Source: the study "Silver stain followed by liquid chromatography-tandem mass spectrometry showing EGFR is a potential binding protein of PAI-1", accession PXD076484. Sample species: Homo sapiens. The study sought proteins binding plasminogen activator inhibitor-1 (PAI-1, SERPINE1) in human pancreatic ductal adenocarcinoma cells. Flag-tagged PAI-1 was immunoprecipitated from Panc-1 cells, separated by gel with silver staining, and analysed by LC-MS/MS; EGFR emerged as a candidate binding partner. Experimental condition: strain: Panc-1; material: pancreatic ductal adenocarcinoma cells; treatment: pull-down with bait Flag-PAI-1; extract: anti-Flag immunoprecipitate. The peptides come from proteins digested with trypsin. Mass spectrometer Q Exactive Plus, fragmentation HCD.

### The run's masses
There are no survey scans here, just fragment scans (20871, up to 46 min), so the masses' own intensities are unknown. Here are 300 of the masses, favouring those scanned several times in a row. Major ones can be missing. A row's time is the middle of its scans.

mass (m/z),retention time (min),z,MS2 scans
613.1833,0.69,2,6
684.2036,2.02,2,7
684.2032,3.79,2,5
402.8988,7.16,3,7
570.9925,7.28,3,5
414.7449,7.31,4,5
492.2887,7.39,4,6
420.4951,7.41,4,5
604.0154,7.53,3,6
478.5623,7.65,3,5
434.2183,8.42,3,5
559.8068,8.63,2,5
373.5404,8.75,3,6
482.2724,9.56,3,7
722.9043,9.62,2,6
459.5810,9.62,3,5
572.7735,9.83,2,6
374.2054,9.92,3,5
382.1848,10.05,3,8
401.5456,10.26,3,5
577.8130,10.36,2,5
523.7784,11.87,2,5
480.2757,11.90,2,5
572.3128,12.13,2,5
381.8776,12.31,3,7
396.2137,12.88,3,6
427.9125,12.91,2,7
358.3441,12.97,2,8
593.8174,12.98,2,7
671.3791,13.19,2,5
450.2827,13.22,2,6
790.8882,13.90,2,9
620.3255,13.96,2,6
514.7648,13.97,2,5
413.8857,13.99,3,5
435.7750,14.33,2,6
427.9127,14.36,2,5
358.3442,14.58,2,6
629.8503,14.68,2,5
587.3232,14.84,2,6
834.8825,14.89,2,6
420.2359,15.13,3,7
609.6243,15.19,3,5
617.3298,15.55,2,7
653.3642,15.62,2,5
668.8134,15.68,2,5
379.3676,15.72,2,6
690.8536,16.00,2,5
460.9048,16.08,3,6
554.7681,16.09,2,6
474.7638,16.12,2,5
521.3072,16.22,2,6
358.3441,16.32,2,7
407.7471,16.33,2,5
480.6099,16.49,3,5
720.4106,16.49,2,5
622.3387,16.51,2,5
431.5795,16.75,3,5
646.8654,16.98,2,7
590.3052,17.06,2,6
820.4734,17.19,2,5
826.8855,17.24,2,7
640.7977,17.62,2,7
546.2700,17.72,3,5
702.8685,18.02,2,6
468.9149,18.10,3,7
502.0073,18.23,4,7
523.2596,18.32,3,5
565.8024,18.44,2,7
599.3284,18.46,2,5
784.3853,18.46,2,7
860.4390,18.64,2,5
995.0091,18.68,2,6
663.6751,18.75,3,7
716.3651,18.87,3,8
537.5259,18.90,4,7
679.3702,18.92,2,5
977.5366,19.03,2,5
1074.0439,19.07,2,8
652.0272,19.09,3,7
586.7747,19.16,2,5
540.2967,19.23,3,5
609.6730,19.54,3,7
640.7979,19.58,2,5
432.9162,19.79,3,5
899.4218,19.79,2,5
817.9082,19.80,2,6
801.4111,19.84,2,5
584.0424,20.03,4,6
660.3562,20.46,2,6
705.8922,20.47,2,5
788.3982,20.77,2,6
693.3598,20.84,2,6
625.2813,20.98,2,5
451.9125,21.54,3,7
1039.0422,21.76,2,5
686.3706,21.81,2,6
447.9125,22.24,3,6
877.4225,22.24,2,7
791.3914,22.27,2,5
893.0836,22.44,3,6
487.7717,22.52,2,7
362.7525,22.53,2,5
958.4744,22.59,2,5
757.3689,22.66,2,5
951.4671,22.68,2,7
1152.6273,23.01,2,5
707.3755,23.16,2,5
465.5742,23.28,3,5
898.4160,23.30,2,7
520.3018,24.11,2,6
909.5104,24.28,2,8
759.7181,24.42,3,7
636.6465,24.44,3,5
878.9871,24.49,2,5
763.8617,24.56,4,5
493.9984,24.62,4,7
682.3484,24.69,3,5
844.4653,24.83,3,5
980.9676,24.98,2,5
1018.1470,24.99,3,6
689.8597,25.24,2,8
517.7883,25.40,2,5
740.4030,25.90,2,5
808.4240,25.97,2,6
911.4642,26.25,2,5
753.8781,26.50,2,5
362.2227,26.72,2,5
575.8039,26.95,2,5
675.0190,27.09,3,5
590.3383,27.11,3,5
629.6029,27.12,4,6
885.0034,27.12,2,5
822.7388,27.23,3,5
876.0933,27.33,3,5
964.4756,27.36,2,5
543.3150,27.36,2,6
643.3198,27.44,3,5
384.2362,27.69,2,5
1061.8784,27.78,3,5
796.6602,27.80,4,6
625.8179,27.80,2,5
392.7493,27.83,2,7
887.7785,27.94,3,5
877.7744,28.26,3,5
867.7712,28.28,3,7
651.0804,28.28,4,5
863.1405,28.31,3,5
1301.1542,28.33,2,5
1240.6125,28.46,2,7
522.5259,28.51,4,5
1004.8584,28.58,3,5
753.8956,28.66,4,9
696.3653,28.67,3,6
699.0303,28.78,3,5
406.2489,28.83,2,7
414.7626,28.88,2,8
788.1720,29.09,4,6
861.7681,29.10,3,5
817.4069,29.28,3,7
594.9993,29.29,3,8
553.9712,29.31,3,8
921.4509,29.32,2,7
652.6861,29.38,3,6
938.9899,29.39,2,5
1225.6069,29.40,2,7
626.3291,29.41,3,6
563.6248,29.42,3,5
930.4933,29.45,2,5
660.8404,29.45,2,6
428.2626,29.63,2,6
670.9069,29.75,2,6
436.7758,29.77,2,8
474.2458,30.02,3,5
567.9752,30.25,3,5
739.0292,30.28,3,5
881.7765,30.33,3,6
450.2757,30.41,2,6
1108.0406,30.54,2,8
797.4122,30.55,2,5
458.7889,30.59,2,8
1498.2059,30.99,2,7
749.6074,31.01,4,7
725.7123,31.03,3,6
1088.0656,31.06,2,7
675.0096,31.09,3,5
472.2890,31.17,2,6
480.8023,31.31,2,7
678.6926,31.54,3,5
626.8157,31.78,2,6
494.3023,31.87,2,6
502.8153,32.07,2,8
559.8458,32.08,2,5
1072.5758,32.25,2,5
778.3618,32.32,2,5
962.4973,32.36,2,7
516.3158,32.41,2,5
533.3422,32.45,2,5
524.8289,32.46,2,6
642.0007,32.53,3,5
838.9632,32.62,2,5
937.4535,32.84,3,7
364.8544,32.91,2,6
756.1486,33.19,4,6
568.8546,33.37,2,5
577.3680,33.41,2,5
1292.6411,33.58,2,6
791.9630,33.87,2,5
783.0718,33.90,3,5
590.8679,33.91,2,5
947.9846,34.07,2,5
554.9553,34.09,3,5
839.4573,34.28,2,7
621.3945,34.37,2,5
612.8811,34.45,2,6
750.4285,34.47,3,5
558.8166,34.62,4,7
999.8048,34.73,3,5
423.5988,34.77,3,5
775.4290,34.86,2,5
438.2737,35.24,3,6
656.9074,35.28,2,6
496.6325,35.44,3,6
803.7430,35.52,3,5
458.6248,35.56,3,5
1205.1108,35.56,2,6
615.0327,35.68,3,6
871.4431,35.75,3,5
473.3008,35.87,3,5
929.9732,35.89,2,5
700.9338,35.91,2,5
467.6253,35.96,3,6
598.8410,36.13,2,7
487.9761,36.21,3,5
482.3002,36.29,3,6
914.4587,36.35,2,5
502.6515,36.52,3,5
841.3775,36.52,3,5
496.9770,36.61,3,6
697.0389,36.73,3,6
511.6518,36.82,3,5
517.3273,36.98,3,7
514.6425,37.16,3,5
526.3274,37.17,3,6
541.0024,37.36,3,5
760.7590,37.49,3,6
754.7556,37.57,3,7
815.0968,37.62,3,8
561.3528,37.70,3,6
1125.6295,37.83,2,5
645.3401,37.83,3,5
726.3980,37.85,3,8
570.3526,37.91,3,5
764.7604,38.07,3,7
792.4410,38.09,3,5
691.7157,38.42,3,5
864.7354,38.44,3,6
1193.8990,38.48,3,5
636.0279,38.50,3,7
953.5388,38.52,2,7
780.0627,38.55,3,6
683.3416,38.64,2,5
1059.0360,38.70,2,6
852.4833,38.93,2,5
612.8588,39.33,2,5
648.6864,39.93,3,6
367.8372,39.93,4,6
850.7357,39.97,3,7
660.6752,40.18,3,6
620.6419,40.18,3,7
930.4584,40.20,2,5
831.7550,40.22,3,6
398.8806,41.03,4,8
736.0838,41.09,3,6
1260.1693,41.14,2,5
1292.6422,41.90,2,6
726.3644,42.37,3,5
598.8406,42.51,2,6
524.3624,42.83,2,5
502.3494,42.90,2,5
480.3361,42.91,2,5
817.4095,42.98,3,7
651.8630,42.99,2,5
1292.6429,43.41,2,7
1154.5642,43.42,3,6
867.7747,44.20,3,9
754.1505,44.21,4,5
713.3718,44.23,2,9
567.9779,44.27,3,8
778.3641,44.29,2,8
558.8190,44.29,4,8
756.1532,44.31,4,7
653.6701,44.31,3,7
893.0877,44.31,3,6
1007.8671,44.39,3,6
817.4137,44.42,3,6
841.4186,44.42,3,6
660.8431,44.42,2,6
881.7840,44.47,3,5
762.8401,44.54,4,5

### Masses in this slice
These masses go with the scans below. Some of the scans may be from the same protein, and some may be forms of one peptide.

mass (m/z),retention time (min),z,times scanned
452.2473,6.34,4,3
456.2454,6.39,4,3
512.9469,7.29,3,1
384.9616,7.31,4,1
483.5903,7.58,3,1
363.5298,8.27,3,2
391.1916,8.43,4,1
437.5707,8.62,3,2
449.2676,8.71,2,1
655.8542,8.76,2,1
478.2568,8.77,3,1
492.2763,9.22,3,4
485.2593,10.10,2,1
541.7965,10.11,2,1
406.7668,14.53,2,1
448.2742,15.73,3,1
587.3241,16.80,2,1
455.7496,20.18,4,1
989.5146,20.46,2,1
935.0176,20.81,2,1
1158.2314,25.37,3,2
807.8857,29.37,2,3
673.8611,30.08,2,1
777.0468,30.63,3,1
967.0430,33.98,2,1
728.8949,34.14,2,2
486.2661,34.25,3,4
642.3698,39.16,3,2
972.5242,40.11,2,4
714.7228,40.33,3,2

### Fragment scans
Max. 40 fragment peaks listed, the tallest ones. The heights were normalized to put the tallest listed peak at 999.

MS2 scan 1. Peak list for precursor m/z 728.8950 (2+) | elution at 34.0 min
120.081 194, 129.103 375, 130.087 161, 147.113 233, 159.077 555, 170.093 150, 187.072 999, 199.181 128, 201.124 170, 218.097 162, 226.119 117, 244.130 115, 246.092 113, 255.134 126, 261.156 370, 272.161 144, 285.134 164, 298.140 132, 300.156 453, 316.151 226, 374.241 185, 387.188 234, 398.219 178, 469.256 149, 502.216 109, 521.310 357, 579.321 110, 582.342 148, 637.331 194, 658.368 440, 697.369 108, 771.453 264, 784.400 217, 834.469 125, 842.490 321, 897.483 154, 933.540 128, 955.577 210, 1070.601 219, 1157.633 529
Interpreted peaks: 147.113 -> y1, 261.156 -> y2, 374.241 -> y3, 521.310 -> y4, 658.368 -> y5, 771.453 -> y6, 842.490 -> y7, 955.577 -> y8, 1070.601 -> y9, 1157.633 -> y10, 579.321 -> y10(2+), 187.072 -> b2, 300.156 -> b3, 387.188 -> b4, 502.216 -> b5, 129.103 -> y1-18, 130.087 -> y1-17, 244.130 -> y2-17, 159.077 -> a2, 272.161 -> a3, 201.124 -> internal-LS, 285.134 -> internal-HF, 298.140 -> internal-LSD-18, 316.151 -> internal-LSD, 398.219 -> internal-LHF, 469.256 -> internal-ALHF, 120.081 -> immonium F
Proposed peptide: DALSDLALHFLNK (confident)
Protein: T-complex protein 1 subunit delta (CCT4, P50991)

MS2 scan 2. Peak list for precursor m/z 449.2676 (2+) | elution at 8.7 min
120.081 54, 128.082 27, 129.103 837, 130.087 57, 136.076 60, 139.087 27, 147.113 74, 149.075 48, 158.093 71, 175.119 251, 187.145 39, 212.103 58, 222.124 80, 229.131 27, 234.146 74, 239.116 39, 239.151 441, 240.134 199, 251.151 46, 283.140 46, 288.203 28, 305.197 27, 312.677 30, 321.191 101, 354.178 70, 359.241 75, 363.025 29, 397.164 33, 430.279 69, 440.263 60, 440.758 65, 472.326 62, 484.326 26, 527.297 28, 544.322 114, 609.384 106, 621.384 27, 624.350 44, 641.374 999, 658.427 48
Interpreted peaks: 175.119 -> y1, 288.203 -> y2, 359.241 -> y3, 430.279 -> y4, 544.322 -> y5, 641.374 -> y6, 321.191 -> y6(2+), 158.093 -> y1-17, 527.297 -> y5-17, 624.350 -> y6-17, 312.677 -> y6-17(2+), 239.151 -> b2-18, 240.134 -> b2-17, 440.263 -> prec-18(2+), 440.758 -> prec-17(2+), 212.103 -> internal-PN, 283.140 -> internal-PNA, 354.178 -> internal-PNAA
Proposed peptide: QKPNAAIR (confident)
Protein: Hsc70-interacting protein (ST13, P50502) (or a close relative)

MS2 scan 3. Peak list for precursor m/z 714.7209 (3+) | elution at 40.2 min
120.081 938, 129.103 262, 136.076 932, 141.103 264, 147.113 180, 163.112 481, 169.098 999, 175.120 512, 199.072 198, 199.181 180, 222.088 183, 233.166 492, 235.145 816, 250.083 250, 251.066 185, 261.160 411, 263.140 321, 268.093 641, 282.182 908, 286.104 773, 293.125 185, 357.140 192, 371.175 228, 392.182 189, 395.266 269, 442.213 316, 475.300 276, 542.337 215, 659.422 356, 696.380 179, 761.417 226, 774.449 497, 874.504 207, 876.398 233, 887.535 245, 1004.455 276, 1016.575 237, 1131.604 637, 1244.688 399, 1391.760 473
Interpreted peaks: 175.120 -> y1, 475.300 -> y4, 659.422 -> y6, 774.449 -> y7, 887.535 -> y8, 1016.575 -> y9, 1131.604 -> y10, 1244.688 -> y11, 1391.760 -> y12, 696.380 -> y12(2+), 286.104 -> b2, 357.140 -> b3, 268.093 -> b2-18, 141.103 -> internal-AP-28, 169.098 -> internal-AP, 233.166 -> internal-IF-28, 261.160 -> internal-IF, 282.182 -> internal-PAI, 395.266 -> internal-PAII, 542.337 -> internal-PAIIF, 120.081 -> immonium F
Proposed peptide: (ac)-ENAPAIIFIDEIDAIATKR (likely)
Protein: 26S proteasome regulatory subunit 6B (PSMC4, P43686), if the peptide is right

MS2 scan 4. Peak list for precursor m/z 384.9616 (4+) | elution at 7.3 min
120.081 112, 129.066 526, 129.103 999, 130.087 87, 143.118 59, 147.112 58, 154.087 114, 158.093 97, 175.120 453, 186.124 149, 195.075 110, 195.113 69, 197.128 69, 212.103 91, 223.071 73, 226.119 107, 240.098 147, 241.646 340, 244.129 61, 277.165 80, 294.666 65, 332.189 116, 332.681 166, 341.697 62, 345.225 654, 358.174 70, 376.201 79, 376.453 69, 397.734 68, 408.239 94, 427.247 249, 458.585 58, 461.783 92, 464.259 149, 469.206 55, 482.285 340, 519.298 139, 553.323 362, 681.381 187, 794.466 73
Interpreted peaks: 175.120 -> y1, 345.225 -> y3, 482.285 -> y4, 241.646 -> y4(2+), 553.323 -> y5, 277.165 -> y5(2+), 681.381 -> y6, 794.466 -> y7, 397.734 -> y7(2+), 461.783 -> y8(2+), 519.298 -> y9(2+), 408.239 -> y11(3+), 427.247 -> y12(3+), 158.093 -> y1-17, 332.681 -> y6-17(2+), 240.098 -> b2-18, 186.124 -> internal-GK, 244.129 -> internal-KD, 358.174 -> internal-GGKD
Proposed peptide: EQGGKDKLQAHGIR (confident)
Protein: Uridine 5'-monophosphate synthase (UMPS, P11172)

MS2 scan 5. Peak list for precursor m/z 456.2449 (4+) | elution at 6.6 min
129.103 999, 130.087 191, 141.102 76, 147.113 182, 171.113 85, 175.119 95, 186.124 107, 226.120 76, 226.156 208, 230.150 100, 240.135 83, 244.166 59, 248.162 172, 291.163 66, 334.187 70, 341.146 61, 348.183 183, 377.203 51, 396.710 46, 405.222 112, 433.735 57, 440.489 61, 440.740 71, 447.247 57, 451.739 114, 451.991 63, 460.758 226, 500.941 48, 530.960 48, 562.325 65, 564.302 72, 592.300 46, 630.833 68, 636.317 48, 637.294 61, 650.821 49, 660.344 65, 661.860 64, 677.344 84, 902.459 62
Interpreted peaks: 147.113 -> y1, 248.162 -> y2, 377.203 -> y3, 562.325 -> y5, 677.344 -> y6, 902.459 -> y8, 451.739 -> y8(2+), 564.302 -> y10(2+), 291.163 -> b4(2+), 348.183 -> b5(2+), 396.710 -> b6(2+), 460.758 -> b7(2+), 630.833 -> b10(2+), 129.103 -> y1-18, 130.087 -> y1-17, 230.150 -> y2-18, 650.821 -> b11-17(2+), 451.991 -> prec-17(4+), 186.124 -> internal-GK, 226.120 -> internal-PQ, 226.156 -> internal-PK, 341.146 -> internal-PEN
Proposed peptide: (ac)-RRPENPKPQDGKETK (likely)
Protein: Y-box-binding protein 1 (YBX1, P67809), if the peptide is right

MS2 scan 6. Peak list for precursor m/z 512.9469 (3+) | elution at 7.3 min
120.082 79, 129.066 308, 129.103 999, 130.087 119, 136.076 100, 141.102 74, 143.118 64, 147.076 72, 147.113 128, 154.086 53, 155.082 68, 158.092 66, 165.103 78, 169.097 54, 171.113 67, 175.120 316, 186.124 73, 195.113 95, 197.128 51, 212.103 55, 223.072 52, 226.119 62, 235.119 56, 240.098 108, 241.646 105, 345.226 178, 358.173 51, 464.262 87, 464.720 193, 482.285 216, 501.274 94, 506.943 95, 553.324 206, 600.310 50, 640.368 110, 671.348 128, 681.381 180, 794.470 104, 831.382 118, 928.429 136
The same neutral mass as scan 4, in a different charge state and at about the same time. Shared peaks include scan 4's y1, y3, y4, y4(2+), y5, y6 and y7.
Interpreted peaks: 175.120 -> y1, 345.226 -> y3, 482.285 -> y4, 241.646 -> y4(2+), 553.324 -> y5, 681.381 -> y6, 794.470 -> y7, 640.368 -> y12(2+), 158.092 -> y1-17, 240.098 -> b2-18, 506.943 -> prec-18(3+), 358.173 -> internal-GGKD
Proposed peptide: EQGGKDKLQAHGIR (confident)
Protein: Uridine 5'-monophosphate synthase (UMPS, P11172)

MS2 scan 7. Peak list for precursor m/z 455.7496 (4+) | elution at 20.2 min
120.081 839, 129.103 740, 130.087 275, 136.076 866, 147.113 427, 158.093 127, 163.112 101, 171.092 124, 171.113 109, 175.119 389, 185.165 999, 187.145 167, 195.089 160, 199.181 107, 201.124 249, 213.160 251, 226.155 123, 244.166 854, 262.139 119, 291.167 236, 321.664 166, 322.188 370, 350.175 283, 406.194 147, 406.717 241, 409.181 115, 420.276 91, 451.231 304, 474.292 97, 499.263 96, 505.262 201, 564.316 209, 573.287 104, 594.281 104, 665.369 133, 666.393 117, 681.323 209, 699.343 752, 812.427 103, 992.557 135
Interpreted peaks: 175.119 -> y1, 322.188 -> y2, 451.231 -> y3, 564.316 -> y4, 665.369 -> y5, 213.160 -> b2, 666.393 -> b6, 992.557 -> b10, 158.093 -> y1-17, 185.165 -> a2, 171.113 -> internal-VA, 120.081 -> immonium F, 136.076 -> immonium Y
Proposed peptide: LVARPEPATGYTLEFR (confident)
Protein: Fascin (FSCN1, Q16658)

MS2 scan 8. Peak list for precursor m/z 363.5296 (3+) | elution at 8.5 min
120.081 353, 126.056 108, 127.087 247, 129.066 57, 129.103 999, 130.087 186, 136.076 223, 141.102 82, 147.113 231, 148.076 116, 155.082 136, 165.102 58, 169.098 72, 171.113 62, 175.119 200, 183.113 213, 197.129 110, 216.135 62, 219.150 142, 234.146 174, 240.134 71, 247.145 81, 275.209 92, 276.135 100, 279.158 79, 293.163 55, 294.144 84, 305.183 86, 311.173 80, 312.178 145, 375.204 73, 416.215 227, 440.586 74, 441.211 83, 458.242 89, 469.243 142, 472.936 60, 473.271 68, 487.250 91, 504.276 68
Interpreted peaks: 175.119 -> y1, 375.204 -> y3, 129.103 -> b2(2+)
Proposed peptide: KKQAEEEAR (possible); else KPSGLNGEASK isolated at M+1 (unlikely)
Protein: Nexilin (NEXN, Q0ZGT2), if the peptide is right

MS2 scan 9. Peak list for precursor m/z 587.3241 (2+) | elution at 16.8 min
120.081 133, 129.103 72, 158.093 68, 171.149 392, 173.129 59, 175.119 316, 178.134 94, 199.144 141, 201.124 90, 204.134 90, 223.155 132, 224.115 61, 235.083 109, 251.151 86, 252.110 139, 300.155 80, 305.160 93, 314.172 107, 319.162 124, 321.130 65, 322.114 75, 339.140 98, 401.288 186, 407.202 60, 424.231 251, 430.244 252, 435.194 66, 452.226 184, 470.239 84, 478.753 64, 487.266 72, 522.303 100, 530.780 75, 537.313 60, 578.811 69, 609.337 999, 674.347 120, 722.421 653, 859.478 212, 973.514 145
Interpreted peaks: 175.119 -> y1, 522.303 -> y4, 609.337 -> y5, 722.421 -> y6, 859.478 -> y7, 430.244 -> y7(2+), 487.266 -> y8(2+), 530.780 -> y9(2+), 201.124 -> b2, 452.226 -> b4, 158.093 -> y1-17, 305.160 -> y2-17, 478.753 -> y8-17(2+), 173.129 -> a2, 424.231 -> a4, 578.811 -> prec-17(2+), 223.155 -> internal-HI-28, 224.115 -> internal-NH-28, 251.151 -> internal-HI, 252.110 -> internal-NH, 321.130 -> internal-SNH-18, 339.140 -> internal-SNH, 120.081 -> immonium F
Proposed peptide: LSNHISSLFR (confident)
Protein: Glucose-6-phosphate 1-dehydrogenase (G6PD, P11413)

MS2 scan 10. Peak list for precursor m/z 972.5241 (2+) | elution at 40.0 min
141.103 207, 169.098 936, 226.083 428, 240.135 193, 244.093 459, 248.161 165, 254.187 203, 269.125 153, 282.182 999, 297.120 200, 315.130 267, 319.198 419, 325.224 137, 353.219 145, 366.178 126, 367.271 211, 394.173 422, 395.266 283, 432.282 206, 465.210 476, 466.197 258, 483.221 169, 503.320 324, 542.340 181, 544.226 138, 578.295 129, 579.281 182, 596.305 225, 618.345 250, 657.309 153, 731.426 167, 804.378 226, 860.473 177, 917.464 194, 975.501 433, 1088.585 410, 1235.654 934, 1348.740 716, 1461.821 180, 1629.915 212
Interpreted peaks: 248.161 -> y2, 319.198 -> y3, 432.282 -> y4, 503.320 -> y5, 618.345 -> y6, 731.426 -> y7, 860.473 -> y8, 975.501 -> y9, 1088.585 -> y10, 1235.654 -> y11, 1348.740 -> y12, 1461.821 -> y13, 1629.915 -> y15, 244.093 -> b2, 315.130 -> b3, 483.221 -> b5, 596.305 -> b6, 226.083 -> b2-18, 297.120 -> b3-18, 394.173 -> b4-18, 465.210 -> b5-18, 466.197 -> b5-17, 578.295 -> b6-18, 579.281 -> b6-17, 141.103 -> internal-AP-28, 169.098 -> internal-AP, 240.135 -> internal-APA, 282.182 -> internal-PAI, 353.219 -> internal-APAI, 395.266 -> internal-PAII
Proposed peptide: ENAPAIIFIDEIDAIATK (confident)
Protein: 26S proteasome regulatory subunit 6B (PSMC4, P43686)

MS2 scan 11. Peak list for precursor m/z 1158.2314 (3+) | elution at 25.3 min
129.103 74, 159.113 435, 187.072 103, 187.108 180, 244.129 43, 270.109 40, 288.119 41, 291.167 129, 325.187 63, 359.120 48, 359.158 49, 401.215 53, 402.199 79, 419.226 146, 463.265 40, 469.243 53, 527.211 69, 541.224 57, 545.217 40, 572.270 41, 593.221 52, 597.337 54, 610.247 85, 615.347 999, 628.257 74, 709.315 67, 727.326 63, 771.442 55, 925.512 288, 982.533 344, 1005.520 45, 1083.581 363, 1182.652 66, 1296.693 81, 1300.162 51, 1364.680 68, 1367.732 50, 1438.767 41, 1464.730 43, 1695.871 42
Interpreted peaks: 291.167 -> y3, 419.226 -> y4, 615.347 -> y6, 771.442 -> y8, 925.512 -> y10, 982.533 -> y11, 1083.581 -> y12, 1182.652 -> y13, 1296.693 -> y14, 1367.732 -> y15, 1438.767 -> y16, 1695.871 -> y19, 1005.520 -> y22(2+), 1300.162 -> y27(2+), 1364.680 -> y28(2+), 1464.730 -> y30(2+), 187.108 -> b2, 244.129 -> b3, 359.158 -> b4, 545.217 -> b6, 129.103 -> y1-18, 401.215 -> y4-18, 402.199 -> y4-17, 597.337 -> y6-18, 527.211 -> b6-18, 628.257 -> b7-18, 727.326 -> b8-18, 159.113 -> a2, 187.072 -> internal-GE, 270.109 -> internal-GET-18, 288.119 -> internal-GET, 325.187 -> internal-PVQ, 359.120 -> internal-GDGE, 469.243 -> internal-PVQGS
Proposed peptide: SVGDGETVEFDVVEGEKGAEAANVTGPGGVPVQGSK (confident)
Protein: Y-box-binding protein 1 (YBX1, P67809)

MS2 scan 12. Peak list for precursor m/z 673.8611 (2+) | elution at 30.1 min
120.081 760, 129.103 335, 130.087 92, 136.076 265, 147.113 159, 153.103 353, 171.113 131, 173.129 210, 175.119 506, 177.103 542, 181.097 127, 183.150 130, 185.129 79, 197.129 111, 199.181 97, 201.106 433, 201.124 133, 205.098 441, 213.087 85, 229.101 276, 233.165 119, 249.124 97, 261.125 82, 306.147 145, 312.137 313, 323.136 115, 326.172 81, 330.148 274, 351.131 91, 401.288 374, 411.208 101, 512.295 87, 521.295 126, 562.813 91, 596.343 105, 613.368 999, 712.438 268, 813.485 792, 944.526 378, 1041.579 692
Interpreted peaks: 175.119 -> y1, 401.288 -> y3, 613.368 -> y5, 712.438 -> y6, 813.485 -> y7, 944.526 -> y8, 1041.579 -> y9, 521.295 -> y9(2+), 205.098 -> b2, 306.147 -> b3, 596.343 -> y5-17, 562.813 -> y10-18(2+), 177.103 -> a2, 173.129 -> internal-TV-28, 197.129 -> internal-VP, 201.106 -> internal-PM-28, 201.124 -> internal-TV, 213.087 -> internal-PD, 229.101 -> internal-PM, 249.124 -> internal-FT, 312.137 -> internal-TPM-18, 326.172 -> internal-PDL, 330.148 -> internal-TPM, 120.081 -> immonium F
Proposed peptide: GFTPMTVPDLLR (confident)
Protein: Serine--tRNA ligase, mitochondrial (SARS2, Q9NP81)

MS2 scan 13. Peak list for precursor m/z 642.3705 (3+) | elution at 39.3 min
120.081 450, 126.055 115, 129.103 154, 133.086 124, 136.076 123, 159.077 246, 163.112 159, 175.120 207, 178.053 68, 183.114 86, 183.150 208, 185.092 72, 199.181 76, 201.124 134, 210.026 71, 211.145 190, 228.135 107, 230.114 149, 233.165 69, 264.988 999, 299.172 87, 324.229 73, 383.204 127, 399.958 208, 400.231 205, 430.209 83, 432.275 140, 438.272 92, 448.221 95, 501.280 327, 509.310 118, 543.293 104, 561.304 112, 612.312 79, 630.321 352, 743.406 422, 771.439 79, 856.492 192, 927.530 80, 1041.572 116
Interpreted peaks: 175.120 -> y1, 400.231 -> y3, 501.280 -> y4, 630.321 -> y5, 743.406 -> y6, 856.492 -> y7, 927.530 -> y8, 1041.572 -> y9, 159.077 -> b2, 230.114 -> b3, 448.221 -> b5, 561.304 -> b6, 771.439 -> b8, 383.204 -> y3-17, 612.312 -> y5-18, 430.209 -> b5-18, 543.293 -> b6-18, 183.150 -> internal-LP-28, 211.145 -> internal-LP, 228.135 -> internal-LN, 299.172 -> internal-LNA, 324.229 -> internal-LPI, 438.272 -> internal-PILN, 509.310 -> internal-PILNA, 120.081 -> immonium F
Proposed peptide: TGAFALPILNALLETPQR (confident)
Protein: Probable ATP-dependent RNA helicase DDX47 (DDX47, Q9H0S4)

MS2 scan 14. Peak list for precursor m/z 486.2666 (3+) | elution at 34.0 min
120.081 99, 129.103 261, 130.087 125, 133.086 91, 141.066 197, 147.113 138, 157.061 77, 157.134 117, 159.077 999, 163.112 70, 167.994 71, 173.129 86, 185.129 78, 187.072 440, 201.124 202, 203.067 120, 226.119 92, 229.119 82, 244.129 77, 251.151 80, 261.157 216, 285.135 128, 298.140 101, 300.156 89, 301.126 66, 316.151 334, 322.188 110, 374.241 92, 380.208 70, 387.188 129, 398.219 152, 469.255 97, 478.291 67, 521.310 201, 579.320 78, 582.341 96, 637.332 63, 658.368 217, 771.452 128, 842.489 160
Same neutral mass as scan 1, at another charge and at about the same time. Shared peaks include that scan's y1, y2, y3, y4, y5, y6, y7 and y10(2+).
Interpreted peaks: 147.113 -> y1, 261.157 -> y2, 374.241 -> y3, 521.310 -> y4, 658.368 -> y5, 771.452 -> y6, 842.489 -> y7, 478.291 -> y8(2+), 579.320 -> y10(2+), 187.072 -> b2, 300.156 -> b3, 387.188 -> b4, 129.103 -> y1-18, 130.087 -> y1-17, 244.129 -> y2-17, 159.077 -> a2, 157.134 -> internal-AL-28, 173.129 -> internal-LS-28, 185.129 -> internal-AL, 201.124 -> internal-LS, 203.067 -> internal-SD, 229.119 -> internal-DL, 251.151 -> internal-LH, 285.135 -> internal-HF, 298.140 -> internal-LSD-18, 316.151 -> internal-LSD, 322.188 -> internal-ALH, 398.219 -> internal-LHF, 469.255 -> internal-ALHF, 120.081 -> immonium F
Proposed peptide: DALSDLALHFLNK (confident)
Protein: T-complex protein 1 subunit delta (CCT4, P50991)

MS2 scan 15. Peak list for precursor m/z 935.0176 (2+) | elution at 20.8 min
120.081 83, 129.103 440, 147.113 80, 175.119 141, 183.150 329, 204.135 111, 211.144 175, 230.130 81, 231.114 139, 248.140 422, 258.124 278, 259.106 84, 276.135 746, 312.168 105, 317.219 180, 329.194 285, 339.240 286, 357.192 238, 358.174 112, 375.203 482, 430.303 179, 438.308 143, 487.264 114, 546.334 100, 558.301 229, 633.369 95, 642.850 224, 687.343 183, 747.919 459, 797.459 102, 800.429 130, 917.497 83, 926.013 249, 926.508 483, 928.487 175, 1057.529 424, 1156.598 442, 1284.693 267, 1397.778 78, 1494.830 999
Interpreted peaks: 175.119 -> y1, 329.194 -> y3, 487.264 -> y5, 558.301 -> y6, 687.343 -> y7, 800.429 -> y8, 928.487 -> y9, 1057.529 -> y10, 1156.598 -> y11, 1284.693 -> y12, 642.850 -> y12(2+), 1397.778 -> y13, 1494.830 -> y14, 747.919 -> y14(2+), 797.459 -> y15(2+), 276.135 -> b2, 375.203 -> b3, 312.168 -> y3-17, 258.124 -> b2-18, 259.106 -> b2-17, 357.192 -> b3-18, 358.174 -> b3-17, 248.140 -> a2, 926.013 -> prec-18(2+), 926.508 -> prec-17(2+), 183.150 -> internal-PI-28, 211.144 -> internal-PI, 339.240 -> internal-PIK, 438.308 -> internal-VPIK, 120.081 -> immonium F
Proposed peptide: QFVPIKVEQIEAGTPGR (confident)
Protein: Thioredoxin reductase 1, cytoplasmic (TXNRD1, Q16881)

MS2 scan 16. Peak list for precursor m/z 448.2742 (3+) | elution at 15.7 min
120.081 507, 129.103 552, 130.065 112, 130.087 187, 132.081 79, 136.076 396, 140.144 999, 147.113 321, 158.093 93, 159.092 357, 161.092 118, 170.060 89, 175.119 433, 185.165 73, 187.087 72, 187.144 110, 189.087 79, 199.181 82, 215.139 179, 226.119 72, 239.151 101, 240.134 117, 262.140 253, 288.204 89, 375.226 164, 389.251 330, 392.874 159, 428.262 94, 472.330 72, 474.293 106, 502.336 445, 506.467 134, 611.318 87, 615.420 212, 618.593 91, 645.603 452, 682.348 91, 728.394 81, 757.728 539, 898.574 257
Interpreted peaks: 175.119 -> y1, 288.204 -> y2, 389.251 -> y3, 502.336 -> y4, 615.420 -> y5, 898.574 -> y8, 189.087 -> b2, 728.394 -> b7, 158.093 -> y1-17, 611.318 -> b6-18, 161.092 -> a2
Proposed peptide: TSQKPSVLLTLR (confident)
Protein: Xaa-Pro dipeptidase (PEPD, P12955)

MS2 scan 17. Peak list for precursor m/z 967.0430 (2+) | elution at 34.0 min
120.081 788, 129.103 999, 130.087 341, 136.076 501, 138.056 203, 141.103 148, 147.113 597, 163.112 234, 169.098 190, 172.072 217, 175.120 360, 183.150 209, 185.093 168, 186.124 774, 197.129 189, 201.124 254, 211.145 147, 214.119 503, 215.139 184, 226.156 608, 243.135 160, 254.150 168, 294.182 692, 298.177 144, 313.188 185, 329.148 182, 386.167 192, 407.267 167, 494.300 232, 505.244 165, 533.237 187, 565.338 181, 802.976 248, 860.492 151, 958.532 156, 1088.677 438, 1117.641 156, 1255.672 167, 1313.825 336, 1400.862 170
Interpreted peaks: 147.113 -> y1, 294.182 -> y2, 407.267 -> y3, 494.300 -> y4, 565.338 -> y5, 1088.677 -> y10, 1313.825 -> y12, 1400.862 -> y13, 802.976 -> y15(2+), 860.492 -> y16(2+), 214.119 -> b2, 329.148 -> b3, 386.167 -> b4, 533.237 -> b5, 1255.672 -> b12, 129.103 -> y1-18, 130.087 -> y1-17, 186.124 -> a2, 505.244 -> a5, 958.532 -> prec-17(2+), 185.093 -> internal-SP, 197.129 -> internal-PV, 201.124 -> internal-VT, 215.139 -> internal-TL, 226.156 -> internal-PK, 298.177 -> internal-PVT, 313.188 -> internal-SPK, 120.081 -> immonium F
Proposed peptide: NVDGFSPKPVTLLASLFK (confident)
Protein: CCA tRNA nucleotidyltransferase 1, mitochondrial (TRNT1, Q96Q11)

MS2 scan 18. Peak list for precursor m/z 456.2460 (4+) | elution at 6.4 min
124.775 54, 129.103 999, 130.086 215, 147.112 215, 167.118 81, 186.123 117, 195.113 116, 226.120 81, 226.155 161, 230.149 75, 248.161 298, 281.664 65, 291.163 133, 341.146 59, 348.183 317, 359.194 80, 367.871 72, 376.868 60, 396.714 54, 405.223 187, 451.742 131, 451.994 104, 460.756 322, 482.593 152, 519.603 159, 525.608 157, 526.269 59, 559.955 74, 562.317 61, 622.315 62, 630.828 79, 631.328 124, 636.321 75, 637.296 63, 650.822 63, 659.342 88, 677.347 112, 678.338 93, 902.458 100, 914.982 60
Interpreted peaks: 147.112 -> y1, 248.161 -> y2, 562.317 -> y5, 281.664 -> y5(2+), 677.347 -> y6, 902.458 -> y8, 291.163 -> b4(2+), 348.183 -> b5(2+), 396.714 -> b6(2+), 460.756 -> b7(2+), 630.828 -> b10(2+), 659.342 -> b11(2+), 482.593 -> b12(3+), 525.608 -> b13(3+), 129.103 -> y1-18, 130.086 -> y1-17, 230.149 -> y2-18, 359.194 -> y3-18, 678.338 -> b5-17, 622.315 -> b10-17(2+), 650.822 -> b11-17(2+), 451.742 -> prec-18(4+), 451.994 -> prec-17(4+), 186.123 -> internal-GK, 226.120 -> internal-PQ, 226.155 -> internal-PK, 341.146 -> internal-PEN
Proposed peptide: (ac)-RRPENPKPQDGKETK (likely)
Protein: Y-box-binding protein 1 (YBX1, P67809), if the peptide is right

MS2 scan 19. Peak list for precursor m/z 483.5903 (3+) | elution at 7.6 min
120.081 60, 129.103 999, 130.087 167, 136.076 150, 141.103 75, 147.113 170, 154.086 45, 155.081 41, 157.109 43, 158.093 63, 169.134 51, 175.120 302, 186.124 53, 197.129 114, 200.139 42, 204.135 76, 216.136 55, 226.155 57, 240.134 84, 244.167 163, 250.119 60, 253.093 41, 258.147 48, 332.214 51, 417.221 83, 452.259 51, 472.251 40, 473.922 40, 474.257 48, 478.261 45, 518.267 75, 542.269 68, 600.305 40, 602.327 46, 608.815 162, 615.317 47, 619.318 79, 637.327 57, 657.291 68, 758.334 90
Interpreted peaks: 175.120 -> y1, 542.269 -> y4, 657.291 -> y5, 129.103 -> b2(2+), 157.109 -> y1-18, 158.093 -> y1-17, 186.124 -> internal-KG, 136.076 -> immonium Y
Proposed peptide: KKGTYLTDETHR (probable)
Protein: Membrane cofactor protein (CD46, P15529)

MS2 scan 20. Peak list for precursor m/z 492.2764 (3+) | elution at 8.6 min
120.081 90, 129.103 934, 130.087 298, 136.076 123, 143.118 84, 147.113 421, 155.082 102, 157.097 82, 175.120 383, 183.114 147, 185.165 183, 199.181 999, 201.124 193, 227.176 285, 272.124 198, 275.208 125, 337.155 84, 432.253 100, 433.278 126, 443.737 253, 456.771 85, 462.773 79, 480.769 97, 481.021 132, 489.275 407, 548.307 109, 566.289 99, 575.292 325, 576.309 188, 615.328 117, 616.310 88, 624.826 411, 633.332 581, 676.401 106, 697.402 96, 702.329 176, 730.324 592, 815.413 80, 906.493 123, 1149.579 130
Interpreted peaks: 147.113 -> y1, 275.208 -> y2, 433.278 -> y4, 548.307 -> y5, 676.401 -> y6, 906.493 -> y8, 1149.579 -> y11, 575.292 -> y11(2+), 624.826 -> y12(2+), 227.176 -> b2, 129.103 -> y1-18, 130.087 -> y1-17, 566.289 -> y11-18(2+), 616.310 -> y12-17(2+), 199.181 -> a2, 157.097 -> internal-VG, 272.124 -> internal-VGD
Proposed peptide: IIVGDATEKDASKK (confident)
Protein: Splicing factor 45 (RBM17, Q96I25)

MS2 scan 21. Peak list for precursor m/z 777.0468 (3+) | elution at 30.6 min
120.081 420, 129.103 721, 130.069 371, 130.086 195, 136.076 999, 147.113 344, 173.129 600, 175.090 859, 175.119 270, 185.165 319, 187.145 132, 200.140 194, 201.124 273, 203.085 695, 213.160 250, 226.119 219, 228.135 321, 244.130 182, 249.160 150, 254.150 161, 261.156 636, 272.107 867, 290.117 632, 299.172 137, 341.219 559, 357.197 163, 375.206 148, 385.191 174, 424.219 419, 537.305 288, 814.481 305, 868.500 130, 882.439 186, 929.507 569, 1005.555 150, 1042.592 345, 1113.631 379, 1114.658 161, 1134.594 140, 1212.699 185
Interpreted peaks: 147.113 -> y1, 261.156 -> y2, 424.219 -> y3, 537.305 -> y4, 868.500 -> y7, 1005.555 -> y8, 1134.594 -> y9, 882.439 -> y15(2+), 203.085 -> b2, 290.117 -> b3, 129.103 -> y1-18, 130.086 -> y1-17, 244.130 -> y2-17, 272.107 -> b3-18, 385.191 -> b4-18, 175.090 -> a2, 173.129 -> internal-SI-28, 200.140 -> internal-NI-28, 201.124 -> internal-SI, 228.135 -> internal-NI, 120.081 -> immonium F, 136.076 -> immonium Y
Proposed peptide: MASIYSEEGNIEHAFILYNK (confident)
Protein: STAM-binding protein (STAMBP, O95630)

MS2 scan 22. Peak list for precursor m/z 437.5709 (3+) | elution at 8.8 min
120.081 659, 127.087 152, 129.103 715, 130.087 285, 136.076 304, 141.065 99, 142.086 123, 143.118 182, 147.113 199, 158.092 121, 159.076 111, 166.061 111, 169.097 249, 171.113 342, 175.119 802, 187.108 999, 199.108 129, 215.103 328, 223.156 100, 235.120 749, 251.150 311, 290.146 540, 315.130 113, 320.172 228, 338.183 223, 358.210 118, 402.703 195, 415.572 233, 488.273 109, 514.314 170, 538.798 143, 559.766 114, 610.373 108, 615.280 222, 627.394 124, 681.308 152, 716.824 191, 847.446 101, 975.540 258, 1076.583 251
Interpreted peaks: 147.113 -> y1, 358.210 -> y3, 514.314 -> y4, 627.394 -> y5, 975.540 -> y9, 488.273 -> y9(2+), 1076.583 -> y10, 538.798 -> y10(2+), 235.120 -> b2, 129.103 -> y1-18, 130.087 -> y1-17, 610.373 -> y5-17, 120.081 -> immonium F
Proposed peptide: HPTGGSFIRPNK (confident)
Protein: Tubulin-specific chaperone E (TBCE, Q15813)

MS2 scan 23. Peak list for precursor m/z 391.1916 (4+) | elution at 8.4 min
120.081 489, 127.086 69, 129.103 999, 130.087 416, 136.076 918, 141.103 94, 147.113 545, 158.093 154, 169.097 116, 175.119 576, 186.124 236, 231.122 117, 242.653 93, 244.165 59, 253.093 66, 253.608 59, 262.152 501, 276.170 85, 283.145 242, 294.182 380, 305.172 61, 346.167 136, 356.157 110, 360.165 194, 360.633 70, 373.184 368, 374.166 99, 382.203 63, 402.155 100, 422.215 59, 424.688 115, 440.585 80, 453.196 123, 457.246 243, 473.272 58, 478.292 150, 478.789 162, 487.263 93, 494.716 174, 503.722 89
Interpreted peaks: 147.113 -> y1, 294.182 -> y2, 457.246 -> y3, 422.215 -> y7(2+), 186.124 -> b2, 360.165 -> b7(2+), 424.688 -> b8(2+), 453.196 -> b9(2+), 503.722 -> b10(2+), 129.103 -> y1-18, 130.087 -> y1-17, 276.170 -> y2-18, 169.097 -> b2-17, 305.172 -> b3-18, 494.716 -> b10-18(2+), 253.093 -> internal-HD, 120.081 -> immonium F, 136.076 -> immonium Y
Proposed peptide: GKHDGSHEGTVYFK (confident)
Protein: Tubulin-specific chaperone E (TBCE, Q15813)

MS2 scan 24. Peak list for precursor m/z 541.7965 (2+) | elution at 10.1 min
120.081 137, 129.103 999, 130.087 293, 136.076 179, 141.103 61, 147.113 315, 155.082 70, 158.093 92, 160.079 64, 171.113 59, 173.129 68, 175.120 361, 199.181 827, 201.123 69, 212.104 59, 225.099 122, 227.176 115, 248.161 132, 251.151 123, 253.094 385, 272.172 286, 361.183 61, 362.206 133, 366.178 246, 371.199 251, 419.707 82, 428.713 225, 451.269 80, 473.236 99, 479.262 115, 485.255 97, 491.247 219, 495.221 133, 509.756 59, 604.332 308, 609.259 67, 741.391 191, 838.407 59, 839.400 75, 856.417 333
Interpreted peaks: 147.113 -> y1, 248.161 -> y2, 362.206 -> y3, 491.247 -> y4, 604.332 -> y5, 741.391 -> y6, 371.199 -> y6(2+), 856.417 -> y7, 428.713 -> y7(2+), 485.255 -> y8(2+), 227.176 -> b2, 479.262 -> b4, 129.103 -> y1-18, 130.087 -> y1-17, 473.236 -> y4-18, 838.407 -> y7-18, 419.707 -> y7-18(2+), 199.181 -> a2, 451.269 -> a4, 225.099 -> internal-DH-28, 251.151 -> internal-HL, 253.094 -> internal-DH, 366.178 -> internal-IDH, 495.221 -> internal-DHLE
Proposed peptide: LIDHLENTK (confident)
Protein: Probable ATP-dependent RNA helicase DDX47 (DDX47, Q9H0S4)

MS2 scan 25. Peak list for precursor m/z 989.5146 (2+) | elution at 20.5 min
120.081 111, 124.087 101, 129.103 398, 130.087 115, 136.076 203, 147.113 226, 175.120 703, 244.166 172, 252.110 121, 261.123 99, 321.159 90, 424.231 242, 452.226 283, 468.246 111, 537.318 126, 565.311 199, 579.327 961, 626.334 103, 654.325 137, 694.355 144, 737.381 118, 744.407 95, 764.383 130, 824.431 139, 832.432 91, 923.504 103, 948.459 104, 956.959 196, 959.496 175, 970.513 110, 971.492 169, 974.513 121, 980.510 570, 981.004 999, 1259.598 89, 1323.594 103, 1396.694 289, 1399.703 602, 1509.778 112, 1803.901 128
Against scan 9, the neutral mass is about 804.38 Da heavier. Shared peaks include scan 9's b4 and y1. Moved by the same mass, divided by the ion's charge: scan 9's y7(2+) to 832.432 (y13(2+) here).
Interpreted peaks: 175.120 -> y1, 579.327 -> y4, 694.355 -> y5, 832.432 -> y13(2+), 452.226 -> b4, 565.311 -> b5, 1399.703 -> b12, 764.383 -> b13(2+), 1803.901 -> b15, 321.159 -> y2-17, 1396.694 -> y11-17, 1509.778 -> y12-17, 424.231 -> a4, 537.318 -> a5, 980.510 -> prec-18(2+), 981.004 -> prec-17(2+), 252.110 -> internal-NH, 120.081 -> immonium F, 136.076 -> immonium Y
Proposed peptide: LSNHISSLFREDQIYR (probable)
Protein: Glucose-6-phosphate 1-dehydrogenase (G6PD, P11413)

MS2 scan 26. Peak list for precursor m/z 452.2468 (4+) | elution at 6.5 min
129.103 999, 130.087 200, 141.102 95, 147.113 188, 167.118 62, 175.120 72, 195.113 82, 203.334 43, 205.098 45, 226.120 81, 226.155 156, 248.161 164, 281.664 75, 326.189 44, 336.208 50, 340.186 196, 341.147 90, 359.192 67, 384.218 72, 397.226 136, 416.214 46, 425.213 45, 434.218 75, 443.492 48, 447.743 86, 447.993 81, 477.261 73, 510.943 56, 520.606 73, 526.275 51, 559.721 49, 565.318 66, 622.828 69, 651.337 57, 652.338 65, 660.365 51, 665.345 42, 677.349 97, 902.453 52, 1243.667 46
Interpreted peaks: 147.113 -> y1, 248.161 -> y2, 281.664 -> y5(2+), 677.349 -> y6, 902.453 -> y8, 565.318 -> b4, 340.186 -> b5(2+), 622.828 -> b10(2+), 651.337 -> b11(2+), 477.261 -> b12(3+), 129.103 -> y1-18, 130.087 -> y1-17, 359.192 -> y3-18, 447.743 -> prec-18(4+), 447.993 -> prec-17(4+), 341.147 -> internal-PEN, 416.214 -> internal-GKET
Proposed peptide: (+26)-RRPENPKPQDGKETK (likely)
Protein: Y-box-binding protein 1 (YBX1, P67809), if the peptide is right

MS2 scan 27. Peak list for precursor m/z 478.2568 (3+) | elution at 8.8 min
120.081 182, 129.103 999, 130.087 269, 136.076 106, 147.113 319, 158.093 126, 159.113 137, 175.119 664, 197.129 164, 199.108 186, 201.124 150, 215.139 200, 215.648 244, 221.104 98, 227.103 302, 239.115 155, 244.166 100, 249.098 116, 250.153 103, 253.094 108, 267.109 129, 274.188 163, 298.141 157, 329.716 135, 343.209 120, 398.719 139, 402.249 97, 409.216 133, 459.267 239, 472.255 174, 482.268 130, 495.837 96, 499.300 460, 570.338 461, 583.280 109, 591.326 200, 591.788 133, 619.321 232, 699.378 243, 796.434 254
Interpreted peaks: 175.119 -> y1, 402.249 -> y3, 499.300 -> y4, 250.153 -> y4(2+), 570.338 -> y5, 699.378 -> y6, 796.434 -> y7, 398.719 -> y7(2+), 158.093 -> y1-17, 619.321 -> b5-18, 215.139 -> a2, 472.255 -> prec-18(3+), 298.141 -> internal-PEA
Proposed peptide: ELKEHPEAPVQR (confident)
Protein: Transmembrane protein 237 (TMEM237, Q96Q45)

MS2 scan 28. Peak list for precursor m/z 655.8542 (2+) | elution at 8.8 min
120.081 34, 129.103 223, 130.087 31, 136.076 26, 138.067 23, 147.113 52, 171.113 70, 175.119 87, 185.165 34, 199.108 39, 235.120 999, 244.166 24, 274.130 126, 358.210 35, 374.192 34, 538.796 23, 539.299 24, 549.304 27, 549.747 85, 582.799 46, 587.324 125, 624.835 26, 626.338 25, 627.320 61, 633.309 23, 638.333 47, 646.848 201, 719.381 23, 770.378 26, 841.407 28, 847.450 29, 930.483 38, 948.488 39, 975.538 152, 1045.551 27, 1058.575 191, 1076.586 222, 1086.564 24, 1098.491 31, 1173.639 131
Same neutral mass as scan 22, in a different charge state and at about the same time. Shared peaks include that scan's b2, y1, y3, y9, y10 and y10(2+).
Interpreted peaks: 147.113 -> y1, 358.210 -> y3, 975.538 -> y9, 1076.586 -> y10, 538.796 -> y10(2+), 1173.639 -> y11, 587.324 -> y11(2+), 235.120 -> b2, 582.799 -> b11(2+), 129.103 -> y1-18, 130.087 -> y1-17, 1058.575 -> y10-18, 646.848 -> prec-18(2+), 171.113 -> internal-PT-28, 199.108 -> internal-PT, 120.081 -> immonium F, 539.299 -> y10(2+)+i
Proposed peptide: HPTGGSFIRPNK (probable)
Protein: Tubulin-specific chaperone E (TBCE, Q15813)

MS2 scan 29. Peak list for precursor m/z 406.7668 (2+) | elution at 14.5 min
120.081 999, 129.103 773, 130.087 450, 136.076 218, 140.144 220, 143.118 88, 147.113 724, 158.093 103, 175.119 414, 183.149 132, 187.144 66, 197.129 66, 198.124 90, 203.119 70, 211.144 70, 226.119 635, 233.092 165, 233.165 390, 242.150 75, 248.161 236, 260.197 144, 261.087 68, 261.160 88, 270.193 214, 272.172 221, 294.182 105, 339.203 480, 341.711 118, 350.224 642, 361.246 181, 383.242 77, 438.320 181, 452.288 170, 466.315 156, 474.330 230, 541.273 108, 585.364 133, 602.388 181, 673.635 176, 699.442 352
Interpreted peaks: 147.113 -> y1, 248.161 -> y2, 361.246 -> y3, 474.330 -> y4, 602.388 -> y5, 699.442 -> y6, 350.224 -> y6(2+), 211.144 -> b2, 339.203 -> b3, 452.288 -> b4, 129.103 -> y1-18, 130.087 -> y1-17, 585.364 -> y5-17, 341.711 -> y6-17(2+), 183.149 -> a2, 198.124 -> internal-PQ-28, 226.119 -> internal-PQ, 242.150 -> internal-QI
Proposed peptide: IPQILTK (probable)

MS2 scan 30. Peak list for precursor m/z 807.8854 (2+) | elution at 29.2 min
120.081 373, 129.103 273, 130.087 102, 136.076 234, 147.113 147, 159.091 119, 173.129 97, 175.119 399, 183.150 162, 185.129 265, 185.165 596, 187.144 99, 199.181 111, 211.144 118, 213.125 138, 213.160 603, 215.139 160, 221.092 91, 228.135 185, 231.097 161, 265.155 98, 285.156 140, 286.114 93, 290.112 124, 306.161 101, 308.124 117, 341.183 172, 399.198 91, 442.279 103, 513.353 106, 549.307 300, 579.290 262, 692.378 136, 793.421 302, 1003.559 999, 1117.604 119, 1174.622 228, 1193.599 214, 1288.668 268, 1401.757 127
Interpreted peaks: none made
Proposed peptide: unknown

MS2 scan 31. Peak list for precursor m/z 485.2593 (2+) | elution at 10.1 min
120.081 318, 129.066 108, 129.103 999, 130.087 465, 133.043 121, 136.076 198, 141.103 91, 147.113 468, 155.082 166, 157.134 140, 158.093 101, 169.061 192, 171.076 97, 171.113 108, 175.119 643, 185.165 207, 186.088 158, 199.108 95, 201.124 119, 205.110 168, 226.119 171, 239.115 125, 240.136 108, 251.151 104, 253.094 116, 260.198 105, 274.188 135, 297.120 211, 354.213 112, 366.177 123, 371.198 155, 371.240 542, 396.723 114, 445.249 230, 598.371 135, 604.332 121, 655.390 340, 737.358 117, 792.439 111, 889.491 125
Interpreted peaks: 175.119 -> y1, 274.188 -> y2, 371.240 -> y3, 598.371 -> y5, 655.390 -> y6, 158.093 -> y1-17, 354.213 -> y3-17, 169.061 -> b2-18, 297.120 -> b3-18
Proposed peptide: EGQGNLPVR (probable)

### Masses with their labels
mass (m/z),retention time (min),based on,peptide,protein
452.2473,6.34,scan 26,(+26)-RRPENPKPQDGKETK (uncertain),"YBX1, if the peptide is right"
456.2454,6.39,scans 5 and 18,(ac)-RRPENPKPQDGKETK (uncertain),"YBX1, if the peptide is right"
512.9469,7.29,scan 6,EQGGKDKLQAHGIR,UMPS
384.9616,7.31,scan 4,EQGGKDKLQAHGIR,UMPS
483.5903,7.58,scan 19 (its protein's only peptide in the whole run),KKGTYLTDETHR,CD46 (rests on one peptide)
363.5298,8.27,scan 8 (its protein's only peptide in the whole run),KKQAEEEAR (only a guess),"NEXN, if the peptide is right (rests on one peptide)"
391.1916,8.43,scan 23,GKHDGSHEGTVYFK,TBCE
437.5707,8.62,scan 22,HPTGGSFIRPNK,TBCE
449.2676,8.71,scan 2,QKPNAAIR,ST13 (or a close relative)
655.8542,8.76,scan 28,HPTGGSFIRPNK,TBCE
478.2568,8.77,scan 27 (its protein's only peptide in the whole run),ELKEHPEAPVQR,TMEM237 (rests on one peptide)
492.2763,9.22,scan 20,IIVGDATEKDASKK,RBM17
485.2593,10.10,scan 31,EGQGNLPVR,-
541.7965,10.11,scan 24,LIDHLENTK,DDX47
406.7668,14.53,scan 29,IPQILTK,-
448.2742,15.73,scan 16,TSQKPSVLLTLR,PEPD
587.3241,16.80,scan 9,LSNHISSLFR,G6PD
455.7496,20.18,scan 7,LVARPEPATGYTLEFR,FSCN1
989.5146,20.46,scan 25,LSNHISSLFREDQIYR,G6PD
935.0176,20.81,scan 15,QFVPIKVEQIEAGTPGR,TXNRD1
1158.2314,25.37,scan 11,SVGDGETVEFDVVEGEKGAEAANVTGPGGVPVQGSK,YBX1
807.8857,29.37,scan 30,not assigned,-
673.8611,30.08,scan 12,GFTPMTVPDLLR,SARS2
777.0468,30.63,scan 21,MASIYSEEGNIEHAFILYNK,STAMBP
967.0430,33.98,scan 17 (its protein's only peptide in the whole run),NVDGFSPKPVTLLASLFK,TRNT1 (rests on one peptide)
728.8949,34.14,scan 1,DALSDLALHFLNK,CCT4
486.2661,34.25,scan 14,DALSDLALHFLNK,CCT4
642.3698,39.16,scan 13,TGAFALPILNALLETPQR,DDX47
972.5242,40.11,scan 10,ENAPAIIFIDEIDAIATK,PSMC4
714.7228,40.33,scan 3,(ac)-ENAPAIIFIDEIDAIATKR (uncertain),"PSMC4, if the peptide is right"

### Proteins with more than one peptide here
- Scans 9 and 25: 2 peptides of Glucose-6-phosphate 1-dehydrogenase (G6PD, P11413). These scans cover residues 183-198 of its 515 residues.
- Scans 13 and 24: 2 peptides of Probable ATP-dependent RNA helicase DDX47 (DDX47, Q9H0S4). These scans cover residues 75-92 and 153-161 of its 455 residues.
- Scans 22, 23 and 28: 2 peptides of Tubulin-specific chaperone E (TBCE, Q15813). These scans cover residues 47-60 and 63-74 of its 527 residues.